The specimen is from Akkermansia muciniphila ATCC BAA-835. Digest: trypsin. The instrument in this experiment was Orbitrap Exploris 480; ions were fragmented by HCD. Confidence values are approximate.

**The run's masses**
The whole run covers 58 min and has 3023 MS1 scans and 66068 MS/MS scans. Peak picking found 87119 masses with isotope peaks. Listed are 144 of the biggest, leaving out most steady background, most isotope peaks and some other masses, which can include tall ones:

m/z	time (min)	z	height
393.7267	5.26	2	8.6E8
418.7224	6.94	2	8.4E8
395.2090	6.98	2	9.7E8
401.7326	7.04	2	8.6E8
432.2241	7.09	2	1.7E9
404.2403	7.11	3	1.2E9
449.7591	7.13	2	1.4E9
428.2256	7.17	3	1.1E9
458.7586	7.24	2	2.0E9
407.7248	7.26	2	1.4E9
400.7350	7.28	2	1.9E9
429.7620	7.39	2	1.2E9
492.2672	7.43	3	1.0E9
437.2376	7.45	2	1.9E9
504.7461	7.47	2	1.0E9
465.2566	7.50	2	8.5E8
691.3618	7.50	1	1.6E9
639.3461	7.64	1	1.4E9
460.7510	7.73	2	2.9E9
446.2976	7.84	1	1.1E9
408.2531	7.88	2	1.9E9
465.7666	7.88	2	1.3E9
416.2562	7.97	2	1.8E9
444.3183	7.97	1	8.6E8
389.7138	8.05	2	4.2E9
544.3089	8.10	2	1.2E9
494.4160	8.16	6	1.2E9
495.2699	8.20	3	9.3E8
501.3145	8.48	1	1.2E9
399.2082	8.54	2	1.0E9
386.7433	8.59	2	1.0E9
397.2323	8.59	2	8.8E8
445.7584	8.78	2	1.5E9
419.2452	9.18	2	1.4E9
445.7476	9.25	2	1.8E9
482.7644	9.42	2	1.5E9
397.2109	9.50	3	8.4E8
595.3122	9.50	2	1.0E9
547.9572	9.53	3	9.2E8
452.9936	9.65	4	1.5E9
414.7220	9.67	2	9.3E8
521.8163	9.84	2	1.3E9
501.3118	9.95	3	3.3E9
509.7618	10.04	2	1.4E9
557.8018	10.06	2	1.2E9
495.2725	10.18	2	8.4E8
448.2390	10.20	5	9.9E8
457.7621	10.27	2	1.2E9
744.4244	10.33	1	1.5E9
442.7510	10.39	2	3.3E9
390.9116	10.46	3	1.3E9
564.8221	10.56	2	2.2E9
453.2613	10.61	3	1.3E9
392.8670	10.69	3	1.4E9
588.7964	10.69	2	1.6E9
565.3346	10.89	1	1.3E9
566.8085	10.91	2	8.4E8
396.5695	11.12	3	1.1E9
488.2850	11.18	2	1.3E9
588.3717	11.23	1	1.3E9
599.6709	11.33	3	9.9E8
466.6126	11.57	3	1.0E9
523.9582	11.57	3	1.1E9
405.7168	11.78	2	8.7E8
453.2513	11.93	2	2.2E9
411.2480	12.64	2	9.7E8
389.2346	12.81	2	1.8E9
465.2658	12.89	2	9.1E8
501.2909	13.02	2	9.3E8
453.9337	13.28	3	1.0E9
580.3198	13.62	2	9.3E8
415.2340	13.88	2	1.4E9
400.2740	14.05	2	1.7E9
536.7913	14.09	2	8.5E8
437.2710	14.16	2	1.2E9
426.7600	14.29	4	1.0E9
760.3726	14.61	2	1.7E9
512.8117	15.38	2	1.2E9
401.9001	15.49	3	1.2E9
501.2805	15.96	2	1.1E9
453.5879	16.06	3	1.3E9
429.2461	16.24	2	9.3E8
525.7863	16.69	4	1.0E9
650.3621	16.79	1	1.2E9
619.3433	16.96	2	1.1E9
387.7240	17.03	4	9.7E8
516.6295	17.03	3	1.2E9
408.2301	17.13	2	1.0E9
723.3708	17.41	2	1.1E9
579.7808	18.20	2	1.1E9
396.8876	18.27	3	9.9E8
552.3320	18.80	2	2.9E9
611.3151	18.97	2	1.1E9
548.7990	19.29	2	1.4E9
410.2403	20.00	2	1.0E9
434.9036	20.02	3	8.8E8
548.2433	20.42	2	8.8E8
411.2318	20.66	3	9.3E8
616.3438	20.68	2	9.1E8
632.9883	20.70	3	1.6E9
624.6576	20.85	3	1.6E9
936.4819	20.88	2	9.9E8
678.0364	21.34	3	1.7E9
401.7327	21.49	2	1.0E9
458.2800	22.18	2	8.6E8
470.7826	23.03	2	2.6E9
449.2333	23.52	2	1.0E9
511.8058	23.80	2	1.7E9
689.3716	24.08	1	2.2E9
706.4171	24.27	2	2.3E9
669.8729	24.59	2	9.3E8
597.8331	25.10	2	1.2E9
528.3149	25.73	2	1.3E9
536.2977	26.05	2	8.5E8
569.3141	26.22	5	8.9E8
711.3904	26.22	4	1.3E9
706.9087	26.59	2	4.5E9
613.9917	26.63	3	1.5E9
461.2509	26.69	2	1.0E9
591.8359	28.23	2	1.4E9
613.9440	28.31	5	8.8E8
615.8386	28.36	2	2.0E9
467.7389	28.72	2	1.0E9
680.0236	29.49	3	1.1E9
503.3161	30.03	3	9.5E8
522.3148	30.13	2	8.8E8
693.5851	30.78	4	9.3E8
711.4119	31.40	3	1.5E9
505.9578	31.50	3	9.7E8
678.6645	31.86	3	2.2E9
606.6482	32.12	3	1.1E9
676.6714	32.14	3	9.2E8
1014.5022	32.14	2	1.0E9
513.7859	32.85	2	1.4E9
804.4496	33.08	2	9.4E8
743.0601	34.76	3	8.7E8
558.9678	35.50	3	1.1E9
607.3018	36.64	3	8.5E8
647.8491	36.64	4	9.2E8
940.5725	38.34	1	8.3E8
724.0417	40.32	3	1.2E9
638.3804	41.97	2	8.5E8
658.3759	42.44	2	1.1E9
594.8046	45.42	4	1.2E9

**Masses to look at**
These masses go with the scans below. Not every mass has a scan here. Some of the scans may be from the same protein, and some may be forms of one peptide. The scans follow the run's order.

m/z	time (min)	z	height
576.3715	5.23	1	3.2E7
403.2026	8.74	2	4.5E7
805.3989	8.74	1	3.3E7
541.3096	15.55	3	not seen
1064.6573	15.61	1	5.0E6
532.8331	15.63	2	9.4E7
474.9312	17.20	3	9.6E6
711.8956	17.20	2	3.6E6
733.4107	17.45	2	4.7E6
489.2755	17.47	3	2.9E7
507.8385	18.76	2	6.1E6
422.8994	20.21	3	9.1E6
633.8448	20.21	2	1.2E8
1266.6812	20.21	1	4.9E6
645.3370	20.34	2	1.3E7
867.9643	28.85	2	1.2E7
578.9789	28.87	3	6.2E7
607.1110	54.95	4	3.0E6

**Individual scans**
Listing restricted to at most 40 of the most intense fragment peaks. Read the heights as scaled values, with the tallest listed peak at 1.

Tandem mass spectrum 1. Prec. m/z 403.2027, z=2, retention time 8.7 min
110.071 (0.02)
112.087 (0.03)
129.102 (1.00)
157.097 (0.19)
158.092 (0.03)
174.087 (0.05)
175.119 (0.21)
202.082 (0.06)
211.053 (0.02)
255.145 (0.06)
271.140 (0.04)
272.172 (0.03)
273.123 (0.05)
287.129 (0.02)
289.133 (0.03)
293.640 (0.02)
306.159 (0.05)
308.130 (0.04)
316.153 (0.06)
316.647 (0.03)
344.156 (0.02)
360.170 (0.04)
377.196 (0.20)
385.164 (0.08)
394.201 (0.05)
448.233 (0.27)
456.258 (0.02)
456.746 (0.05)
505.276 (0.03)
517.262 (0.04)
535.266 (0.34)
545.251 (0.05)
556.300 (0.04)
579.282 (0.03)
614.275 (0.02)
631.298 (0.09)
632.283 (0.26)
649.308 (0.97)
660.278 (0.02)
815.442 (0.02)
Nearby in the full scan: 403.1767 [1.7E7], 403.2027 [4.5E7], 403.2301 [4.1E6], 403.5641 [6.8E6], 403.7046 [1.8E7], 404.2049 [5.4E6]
Plausible peptides: {"GVNSAAMR": "very high"}
Protein: Transcription termination factor Rho (rho, B2UR37)
Fragment assignments: 112.087 (imm(R-NH3)) | 129.102 (a2) | 157.097 (b2) | 158.092 (y1-NH3) | 174.087 (internal NS-CO) | 175.119 (y1) | 202.082 (internal NS) | 271.140 (b3) | 289.133 (y2-NH3) | 306.159 (y2) | 316.153 (y6-H2O²⁺) | 316.647 (y6-NH3²⁺) | 344.156 (internal NSAA) | 360.170 (y3-NH3) | 377.196 (y3) | 394.201 (p-H2O²⁺) | 448.233 (y4) | 535.266 (y5) | 632.283 (y6-NH3) | 649.308 (y6)

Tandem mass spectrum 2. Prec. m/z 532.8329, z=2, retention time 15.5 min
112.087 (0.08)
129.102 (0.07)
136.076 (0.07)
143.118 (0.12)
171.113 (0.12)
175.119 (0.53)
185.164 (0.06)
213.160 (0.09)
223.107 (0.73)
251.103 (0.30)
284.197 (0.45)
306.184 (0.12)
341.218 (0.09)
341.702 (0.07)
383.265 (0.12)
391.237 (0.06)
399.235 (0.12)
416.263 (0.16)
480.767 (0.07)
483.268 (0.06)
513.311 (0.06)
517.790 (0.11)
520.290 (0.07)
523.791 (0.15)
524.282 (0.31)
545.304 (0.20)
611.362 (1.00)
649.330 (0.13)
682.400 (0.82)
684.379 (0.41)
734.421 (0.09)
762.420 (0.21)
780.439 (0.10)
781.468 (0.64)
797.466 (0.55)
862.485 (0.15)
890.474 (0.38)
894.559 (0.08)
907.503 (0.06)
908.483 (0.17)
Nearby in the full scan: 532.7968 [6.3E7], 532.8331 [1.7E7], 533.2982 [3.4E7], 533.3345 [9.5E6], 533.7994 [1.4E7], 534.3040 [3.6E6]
Plausible peptides: {"GLIVAPPRGGK": "high"}
Protein: Transcription termination factor Rho (rho, B2UR37)
Fragment assignments: 112.087 (imm(R-NH3)) | 129.102 (y1-H2O) | 143.118 (a2) | 171.113 (b2) | 284.197 (b3) | 306.184 (y6²⁺) | 341.702 (y7²⁺) | 383.265 (b4) | 391.237 (y8²⁺) | 611.362 (y6) | 682.400 (y7) | 781.468 (y8) | 894.559 (y9)
Likely co-fragmented peptide: SYIRELQR (2+, m/z 532.80): 175.119 (y1) | 251.103 (b2) | 416.263 (y3) | 520.290 (b4) | 545.304 (y4) | 649.330 (b5) | 762.420 (b6) | 890.474 (b7)

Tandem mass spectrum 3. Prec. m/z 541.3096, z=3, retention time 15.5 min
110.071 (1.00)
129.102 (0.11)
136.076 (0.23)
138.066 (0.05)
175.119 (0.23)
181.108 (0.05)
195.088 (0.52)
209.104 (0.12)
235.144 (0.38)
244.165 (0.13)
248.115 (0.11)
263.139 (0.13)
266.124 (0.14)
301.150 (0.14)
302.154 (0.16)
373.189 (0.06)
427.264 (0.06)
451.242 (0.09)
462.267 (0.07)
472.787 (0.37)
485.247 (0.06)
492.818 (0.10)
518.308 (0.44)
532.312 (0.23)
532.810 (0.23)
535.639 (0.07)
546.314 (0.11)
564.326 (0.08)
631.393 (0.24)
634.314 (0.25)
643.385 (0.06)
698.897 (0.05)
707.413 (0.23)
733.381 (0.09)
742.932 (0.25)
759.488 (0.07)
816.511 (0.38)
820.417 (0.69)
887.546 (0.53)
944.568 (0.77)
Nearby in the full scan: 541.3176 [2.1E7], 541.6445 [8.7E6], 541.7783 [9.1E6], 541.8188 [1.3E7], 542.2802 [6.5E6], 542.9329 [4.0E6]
Plausible peptides: {"HAQVSDLVIERAKR": "high"}
Protein: Transcription termination factor Rho (rho, B2UR37)
Fragment assignments: 110.071 (imm(H)) | 175.119 (y1) | 181.108 (a2) | 209.104 (b2) | 492.818 (y8²⁺) | 535.639 (p-NH3³⁺) | 643.385 (y11²⁺) | 698.897 (y12-NH3²⁺) | 707.413 (y12²⁺) | 742.932 (y13²⁺)
Likely co-fragmented peptide: HGAGKIPFVR (2+, m/z 541.32): 195.088 (b2) | 266.124 (b3) | 451.242 (b5) | 518.308 (y4) | 564.326 (b6) | 631.393 (y5) | 759.488 (y6) | 816.511 (y7) | 887.546 (y8) | 944.568 (y9)

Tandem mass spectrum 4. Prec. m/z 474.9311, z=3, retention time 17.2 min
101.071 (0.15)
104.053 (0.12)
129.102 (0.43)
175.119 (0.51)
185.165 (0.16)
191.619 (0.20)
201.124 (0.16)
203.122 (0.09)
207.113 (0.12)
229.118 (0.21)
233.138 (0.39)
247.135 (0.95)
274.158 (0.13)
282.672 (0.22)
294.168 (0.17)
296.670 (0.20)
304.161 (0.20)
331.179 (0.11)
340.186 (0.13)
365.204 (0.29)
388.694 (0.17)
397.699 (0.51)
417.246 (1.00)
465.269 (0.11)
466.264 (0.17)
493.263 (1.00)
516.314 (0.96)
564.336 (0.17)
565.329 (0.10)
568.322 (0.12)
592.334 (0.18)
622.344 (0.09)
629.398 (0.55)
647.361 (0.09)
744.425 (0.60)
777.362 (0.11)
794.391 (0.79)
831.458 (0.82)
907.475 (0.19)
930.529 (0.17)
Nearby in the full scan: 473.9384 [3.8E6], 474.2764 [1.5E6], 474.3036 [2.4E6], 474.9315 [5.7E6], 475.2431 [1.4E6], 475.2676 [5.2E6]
Plausible peptides: {"RHAQVSDLVIER": "very high"}
Protein: Transcription termination factor Rho (rho, B2UR37)
Fragment assignments: 101.071 (imm(Q)) | 175.119 (y1) | 201.124 (internal DL-CO) | 229.118 (internal DL) | 247.135 (b4²⁺) | 294.168 (b2) | 296.670 (b5²⁺) | 304.161 (y2) | 331.179 (b6-H2O²⁺) | 340.186 (b6²⁺) | 365.204 (b3) | 388.694 (b7-H2O²⁺) | 397.699 (b7²⁺) | 417.246 (y3) | 465.269 (a4) | 493.263 (b4) | 516.314 (y4) | 564.336 (a5) | 592.334 (b5) | 629.398 (y5) | 744.425 (y6) | 777.362 (b7-NH3) | 794.391 (b7) | 831.458 (y7) | 907.475 (b8) | 930.529 (y8)

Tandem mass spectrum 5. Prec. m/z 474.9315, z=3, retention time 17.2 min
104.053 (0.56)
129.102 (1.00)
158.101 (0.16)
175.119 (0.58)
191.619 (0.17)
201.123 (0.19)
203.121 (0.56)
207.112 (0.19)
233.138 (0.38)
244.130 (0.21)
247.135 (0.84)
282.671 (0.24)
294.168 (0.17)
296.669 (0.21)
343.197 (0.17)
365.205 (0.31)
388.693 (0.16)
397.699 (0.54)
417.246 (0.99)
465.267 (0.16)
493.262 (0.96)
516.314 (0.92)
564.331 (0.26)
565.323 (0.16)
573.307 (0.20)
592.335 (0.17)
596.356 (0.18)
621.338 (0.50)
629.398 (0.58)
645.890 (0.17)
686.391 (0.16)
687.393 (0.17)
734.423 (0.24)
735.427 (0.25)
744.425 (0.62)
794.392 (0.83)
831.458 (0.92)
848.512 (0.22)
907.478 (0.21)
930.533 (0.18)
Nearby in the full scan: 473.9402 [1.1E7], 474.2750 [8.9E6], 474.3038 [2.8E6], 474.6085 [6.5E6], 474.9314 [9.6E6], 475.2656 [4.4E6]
Same precursor as scan 4 and at about the same time. Shared peaks include that scan's b8, y1, y3, y4, y5, y6, y7 and y8.
Plausible peptides: {"RHAQVSDLVIER": "very high"}
Protein: Transcription termination factor Rho (rho, B2UR37)
Fragment assignments: 175.119 (y1) | 247.135 (b4²⁺) | 294.168 (b2) | 296.669 (b5²⁺) | 365.205 (b3) | 388.693 (b7-H2O²⁺) | 397.699 (b7²⁺) | 417.246 (y3) | 465.267 (a4) | 493.262 (b4) | 516.314 (y4) | 592.335 (b5) | 629.398 (y5) | 744.425 (y6) | 794.392 (b7) | 831.458 (y7) | 907.478 (b8) | 930.533 (y8)
Likely co-fragmented peptide: MVDKVILGTGMKK (3+, m/z 473.94): 573.307 (b5) | 621.338 (y6) | 686.391 (b6) | 734.423 (y7)

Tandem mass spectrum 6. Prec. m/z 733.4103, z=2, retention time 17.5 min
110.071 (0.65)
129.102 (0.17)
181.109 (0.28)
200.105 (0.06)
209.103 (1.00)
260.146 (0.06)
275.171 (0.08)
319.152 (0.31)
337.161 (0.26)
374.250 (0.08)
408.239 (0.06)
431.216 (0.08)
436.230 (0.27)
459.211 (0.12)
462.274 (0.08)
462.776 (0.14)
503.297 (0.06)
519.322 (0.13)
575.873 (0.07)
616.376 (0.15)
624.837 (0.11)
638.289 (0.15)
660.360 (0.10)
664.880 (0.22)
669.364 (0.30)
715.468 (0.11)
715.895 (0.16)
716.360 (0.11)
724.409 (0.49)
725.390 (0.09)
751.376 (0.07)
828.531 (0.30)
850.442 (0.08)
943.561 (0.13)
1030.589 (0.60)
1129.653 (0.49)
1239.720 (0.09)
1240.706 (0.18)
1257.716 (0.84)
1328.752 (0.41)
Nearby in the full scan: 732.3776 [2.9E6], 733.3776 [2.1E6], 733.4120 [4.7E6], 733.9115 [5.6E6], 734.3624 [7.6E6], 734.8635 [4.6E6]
Plausible peptides: {"HAQVSDLVIERAK": "very high"}
Protein: Transcription termination factor Rho (rho, B2UR37)
Fragment assignments: 110.071 (imm(H)) | 129.102 (y1-H2O) | 181.109 (a2) | 200.105 (internal AQ) | 209.103 (b2) | 319.152 (b3-H2O) | 337.161 (b3) | 374.250 (y3) | 436.230 (b4) | 503.297 (y4) | 616.376 (y5) | 624.837 (b11²⁺) | 638.289 (b6) | 660.360 (b12²⁺) | 664.880 (y12²⁺) | 724.409 (p-H2O²⁺) | 751.376 (b7) | 828.531 (y7) | 850.442 (b8) | 943.561 (y8) | 1030.589 (y9) | 1129.653 (y10) | 1257.716 (y11) | 1328.752 (y12)

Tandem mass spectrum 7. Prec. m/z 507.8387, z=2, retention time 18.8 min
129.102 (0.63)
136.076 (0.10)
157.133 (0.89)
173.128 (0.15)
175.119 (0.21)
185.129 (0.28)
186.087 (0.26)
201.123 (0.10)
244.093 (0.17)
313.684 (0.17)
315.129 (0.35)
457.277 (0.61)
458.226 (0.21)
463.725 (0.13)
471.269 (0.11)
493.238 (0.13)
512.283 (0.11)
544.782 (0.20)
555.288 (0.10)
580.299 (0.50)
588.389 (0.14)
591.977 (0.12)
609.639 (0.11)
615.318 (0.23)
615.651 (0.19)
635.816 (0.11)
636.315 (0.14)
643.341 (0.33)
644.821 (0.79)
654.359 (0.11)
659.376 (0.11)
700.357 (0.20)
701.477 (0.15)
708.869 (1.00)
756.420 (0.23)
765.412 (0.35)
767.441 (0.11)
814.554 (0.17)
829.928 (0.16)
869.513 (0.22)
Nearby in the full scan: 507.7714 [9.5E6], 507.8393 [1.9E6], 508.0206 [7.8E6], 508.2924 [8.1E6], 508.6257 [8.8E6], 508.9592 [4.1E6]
Plausible peptides: {"TVLLKTIAR": "high"}
Protein: Transcription termination factor Rho (rho, B2UR37)
Fragment assignments: 173.128 (a2) | 175.119 (y1) | 201.123 (b2) | 588.389 (y5) | 701.477 (y6) | 814.554 (y7)
Likely co-fragmented peptide: TKNNPVLIGEPGVGK (3+, m/z 508.29): 457.277 (y5) | 555.288 (b5) | 643.341 (y7) | 654.359 (b6) | 767.441 (b7) | 869.513 (y9)

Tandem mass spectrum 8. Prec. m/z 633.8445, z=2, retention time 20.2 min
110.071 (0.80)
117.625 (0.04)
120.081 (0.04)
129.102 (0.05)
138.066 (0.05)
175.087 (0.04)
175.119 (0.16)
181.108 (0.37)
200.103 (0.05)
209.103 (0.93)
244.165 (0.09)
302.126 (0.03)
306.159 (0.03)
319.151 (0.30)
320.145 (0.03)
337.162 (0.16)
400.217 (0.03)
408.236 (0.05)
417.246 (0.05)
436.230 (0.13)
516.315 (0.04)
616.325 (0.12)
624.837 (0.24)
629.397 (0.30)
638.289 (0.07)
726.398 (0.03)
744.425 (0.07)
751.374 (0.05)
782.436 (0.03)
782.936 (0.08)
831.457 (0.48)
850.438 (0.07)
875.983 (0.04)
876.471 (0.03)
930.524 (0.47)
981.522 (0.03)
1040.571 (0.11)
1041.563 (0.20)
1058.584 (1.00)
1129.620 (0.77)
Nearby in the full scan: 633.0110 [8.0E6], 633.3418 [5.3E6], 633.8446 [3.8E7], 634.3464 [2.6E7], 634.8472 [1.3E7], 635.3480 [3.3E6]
Against scan 4, this peptide measures about 156.10 Da lighter. The peaks in common include scan 4's y1, y3, y4, y5, y6, y7 and y8. Shifted by that mass: scan 4's b3 to 209.103 (b2 here), b4 to 337.162 (b3 here), b5 to 436.230 (b4 here), b7 to 638.289 (b6 here), b8 to 751.374 (b7 here).
Plausible peptides: {"HAQVSDLVIER": "very high"}
Protein: Transcription termination factor Rho (rho, B2UR37)
Fragment assignments: 110.071 (imm(H)) | 175.119 (y1) | 181.108 (a2) | 200.103 (internal AQ) | 209.103 (b2) | 319.151 (b3-H2O) | 337.162 (b3) | 400.217 (y3-NH3) | 408.236 (a4) | 417.246 (y3) | 436.230 (b4) | 516.315 (y4) | 624.837 (p-H2O²⁺) | 629.397 (y5) | 638.289 (b6) | 744.425 (y6) | 751.374 (b7) | 831.457 (y7) | 850.438 (b8) | 930.524 (y8) | 1040.571 (y9-H2O) | 1041.563 (y9-NH3) | 1058.584 (y9) | 1129.620 (y10)

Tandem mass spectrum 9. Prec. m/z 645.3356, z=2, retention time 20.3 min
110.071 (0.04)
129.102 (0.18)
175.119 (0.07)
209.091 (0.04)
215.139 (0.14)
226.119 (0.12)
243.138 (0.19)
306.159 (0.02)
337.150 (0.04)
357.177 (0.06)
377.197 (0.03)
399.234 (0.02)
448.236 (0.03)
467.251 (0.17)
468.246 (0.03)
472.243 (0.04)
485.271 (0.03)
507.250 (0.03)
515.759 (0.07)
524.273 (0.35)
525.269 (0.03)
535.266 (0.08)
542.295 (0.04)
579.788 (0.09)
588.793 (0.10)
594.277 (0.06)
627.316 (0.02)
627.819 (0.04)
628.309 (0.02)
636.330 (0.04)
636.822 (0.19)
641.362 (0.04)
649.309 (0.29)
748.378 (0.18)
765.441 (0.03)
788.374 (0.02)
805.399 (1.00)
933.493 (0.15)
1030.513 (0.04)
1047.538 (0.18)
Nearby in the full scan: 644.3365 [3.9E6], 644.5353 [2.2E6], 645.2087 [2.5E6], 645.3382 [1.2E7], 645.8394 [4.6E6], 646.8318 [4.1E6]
Relative to scan 1, the neutral mass is about 484.27 Da heavier. Recurring here: that scan's y1, y2, y3, y4, y5 and y6. Moved by the same mass: that scan's b2 to 641.362 (b6 here).
Plausible peptides: {"LENKGVNSAAMR": "very high"}
Protein: Transcription termination factor Rho (rho, B2UR37)
Fragment assignments: 175.119 (y1) | 215.139 (a2) | 306.159 (y2) | 357.177 (b3) | 377.197 (y3) | 399.234 (internal NKGV) | 448.236 (y4) | 467.251 (y9²⁺) | 468.246 (b4-NH3) | 485.271 (b4) | 515.759 (y10-NH3²⁺) | 524.273 (y10²⁺) | 525.269 (b5-NH3) | 535.266 (y5) | 542.295 (b5) | 579.788 (y11-H2O²⁺) | 588.793 (y11²⁺) | 636.330 (p-H2O²⁺) | 636.822 (p-NH3²⁺) | 641.362 (b6) | 649.309 (y6) | 748.378 (y7) | 788.374 (y8-NH3) | 805.399 (y8) | 933.493 (y9) | 1030.513 (y10-NH3) | 1047.538 (y10)

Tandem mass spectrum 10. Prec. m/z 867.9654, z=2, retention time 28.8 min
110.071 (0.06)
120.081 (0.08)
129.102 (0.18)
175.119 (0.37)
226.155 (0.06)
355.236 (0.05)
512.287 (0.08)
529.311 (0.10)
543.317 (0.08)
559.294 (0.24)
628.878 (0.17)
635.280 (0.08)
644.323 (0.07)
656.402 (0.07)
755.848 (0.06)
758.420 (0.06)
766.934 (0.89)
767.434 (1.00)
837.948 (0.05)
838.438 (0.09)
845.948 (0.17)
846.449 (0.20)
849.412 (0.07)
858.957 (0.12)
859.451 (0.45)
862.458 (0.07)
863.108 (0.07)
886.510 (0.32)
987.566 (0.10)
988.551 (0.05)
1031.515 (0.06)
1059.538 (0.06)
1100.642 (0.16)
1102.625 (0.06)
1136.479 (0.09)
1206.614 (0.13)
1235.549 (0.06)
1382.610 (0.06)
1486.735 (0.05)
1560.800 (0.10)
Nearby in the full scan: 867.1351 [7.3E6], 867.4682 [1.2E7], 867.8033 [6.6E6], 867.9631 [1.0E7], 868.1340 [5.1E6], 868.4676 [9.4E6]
Plausible peptides: {"SDFERLTPLFPKER": "very high"}
Protein: Transcription termination factor Rho (rho, B2UR37)
Fragment assignments: 120.081 (imm(F)) | 175.119 (y1) | 226.155 (internal PK) | 512.287 (y4-NH3) | 529.311 (y4) | 628.878 (y10²⁺) | 635.280 (b5) | 758.420 (y12-NH3²⁺) | 766.934 (y12²⁺) | 767.434 (y12²⁺ isotope) | 849.412 (b7) | 858.957 (p-H2O²⁺) | 859.451 (p-NH3²⁺) | 886.510 (y7) | 987.566 (y8) | 1059.538 (b9) | 1100.642 (y9) | 1206.614 (b10) | 1560.800 (b13)

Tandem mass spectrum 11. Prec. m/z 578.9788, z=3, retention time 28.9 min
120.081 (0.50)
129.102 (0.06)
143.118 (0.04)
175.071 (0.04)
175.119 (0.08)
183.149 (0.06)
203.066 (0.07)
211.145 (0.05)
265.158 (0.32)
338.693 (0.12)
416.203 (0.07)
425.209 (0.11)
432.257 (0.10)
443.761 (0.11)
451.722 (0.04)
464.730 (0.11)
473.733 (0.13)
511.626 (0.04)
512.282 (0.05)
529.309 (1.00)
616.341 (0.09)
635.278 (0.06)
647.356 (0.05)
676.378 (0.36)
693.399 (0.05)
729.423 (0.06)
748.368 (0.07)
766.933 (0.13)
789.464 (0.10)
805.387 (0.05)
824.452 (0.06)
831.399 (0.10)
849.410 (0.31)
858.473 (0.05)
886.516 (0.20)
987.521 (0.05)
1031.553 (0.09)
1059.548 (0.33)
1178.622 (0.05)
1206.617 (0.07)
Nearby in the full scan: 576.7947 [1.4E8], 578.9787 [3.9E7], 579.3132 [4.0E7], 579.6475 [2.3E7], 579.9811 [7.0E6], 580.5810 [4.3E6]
Same neutral mass as scan 10, at another charge and at about the same time. Recurring here: that scan's b5, b7, b9, b10, y1, y4, y7 and y12²⁺.
Plausible peptides: {"SDFERLTPLFPKER": "very high"}
Protein: Transcription termination factor Rho (rho, B2UR37)
Fragment assignments: 120.081 (imm(F)) | 175.071 (a2) | 175.119 (y1) | 183.149 (internal PL-CO) | 203.066 (b2) | 211.145 (internal PL) | 265.158 (y4²⁺) | 338.693 (y5²⁺) | 416.203 (b7-H2O²⁺) | 425.209 (b7²⁺) | 432.257 (y3) | 443.761 (y7²⁺) | 464.730 (b8-H2O²⁺) | 473.733 (b8²⁺) | 511.626 (y12³⁺) | 512.282 (y4-NH3) | 529.309 (y4) | 635.278 (b5) | 676.378 (y5) | 693.399 (y11²⁺) | 748.368 (b6) | 766.933 (y12²⁺) | 789.464 (y6) | 824.452 (y13²⁺) | 831.399 (b7-H2O) | 849.410 (b7) | 886.516 (y7) | 1031.553 (a9) | 1059.548 (b9) | 1178.622 (a10) | 1206.617 (b10)

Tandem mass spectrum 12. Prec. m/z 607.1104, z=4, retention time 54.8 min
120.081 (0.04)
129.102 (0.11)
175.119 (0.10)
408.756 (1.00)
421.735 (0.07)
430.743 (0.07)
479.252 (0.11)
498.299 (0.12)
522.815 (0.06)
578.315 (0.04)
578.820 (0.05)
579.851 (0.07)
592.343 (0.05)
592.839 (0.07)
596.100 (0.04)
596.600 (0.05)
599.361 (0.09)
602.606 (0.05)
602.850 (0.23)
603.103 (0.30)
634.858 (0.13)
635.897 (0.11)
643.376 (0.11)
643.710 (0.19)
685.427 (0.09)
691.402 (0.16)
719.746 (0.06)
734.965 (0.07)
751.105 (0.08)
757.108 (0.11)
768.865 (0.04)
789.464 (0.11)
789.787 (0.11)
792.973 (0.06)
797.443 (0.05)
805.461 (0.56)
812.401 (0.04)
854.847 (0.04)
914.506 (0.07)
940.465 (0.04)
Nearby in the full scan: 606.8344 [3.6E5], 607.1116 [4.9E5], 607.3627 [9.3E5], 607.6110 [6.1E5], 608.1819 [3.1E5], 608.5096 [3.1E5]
Plausible peptides: {"RLVEMGRDVVILLDSLTRLAR": "very high"}
Protein: Transcription termination factor Rho (rho, B2UR37)
Fragment assignments: 175.119 (y1) | 408.756 (y7²⁺) | 421.735 (b7²⁺) | 479.252 (b8²⁺) | 498.299 (b4) | 522.815 (y9²⁺) | 578.315 (b10²⁺) | 578.820 (b10²⁺ isotope) | 599.361 (y5-NH3) | 602.606 (p-H2O⁴⁺) | 602.850 (p-NH3⁴⁺) | 603.103 (p-NH3⁴⁺ isotope) | 634.858 (b11²⁺) | 635.897 (y11²⁺) | 643.376 (y17³⁺) | 643.710 (y17³⁺ isotope) | 685.427 (y12²⁺) | 691.402 (b12²⁺) | 734.965 (y13²⁺) | 751.105 (b20³⁺) | 757.108 (y20³⁺) | 805.461 (b14²⁺) | 914.506 (y8-NH3) | 940.465 (b8-NH3)

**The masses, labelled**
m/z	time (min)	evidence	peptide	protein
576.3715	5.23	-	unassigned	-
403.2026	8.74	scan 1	GVNSAAMR	rho
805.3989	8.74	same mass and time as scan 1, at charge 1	GVNSAAMR	rho
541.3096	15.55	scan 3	HAQVSDLVIERAKR	rho
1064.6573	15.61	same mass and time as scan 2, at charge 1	GLIVAPPRGGK	rho
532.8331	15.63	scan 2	GLIVAPPRGGK	rho
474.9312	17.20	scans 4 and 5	RHAQVSDLVIER	rho
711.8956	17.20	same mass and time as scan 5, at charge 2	RHAQVSDLVIER	rho
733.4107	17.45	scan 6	HAQVSDLVIERAK	rho
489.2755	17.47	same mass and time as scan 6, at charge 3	HAQVSDLVIERAK	rho
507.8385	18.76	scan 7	TVLLKTIAR	rho
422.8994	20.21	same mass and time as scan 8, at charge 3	HAQVSDLVIER	rho
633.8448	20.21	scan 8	HAQVSDLVIER	rho
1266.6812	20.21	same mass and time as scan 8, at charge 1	HAQVSDLVIER	rho
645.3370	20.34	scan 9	LENKGVNSAAMR	rho
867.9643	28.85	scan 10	SDFERLTPLFPKER	rho
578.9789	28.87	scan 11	SDFERLTPLFPKER	rho
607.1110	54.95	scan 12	RLVEMGRDVVILLDSLTRLAR	rho

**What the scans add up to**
- Scans 1, 2, 3, 4, 5, 6, 7, 8, 9, 10, 11 and 12: 10 peptides of Transcription termination factor Rho (rho, B2UR37). These scans cover residues 190-203, 206-217, 231-250 and 295-329 of its 474 residues.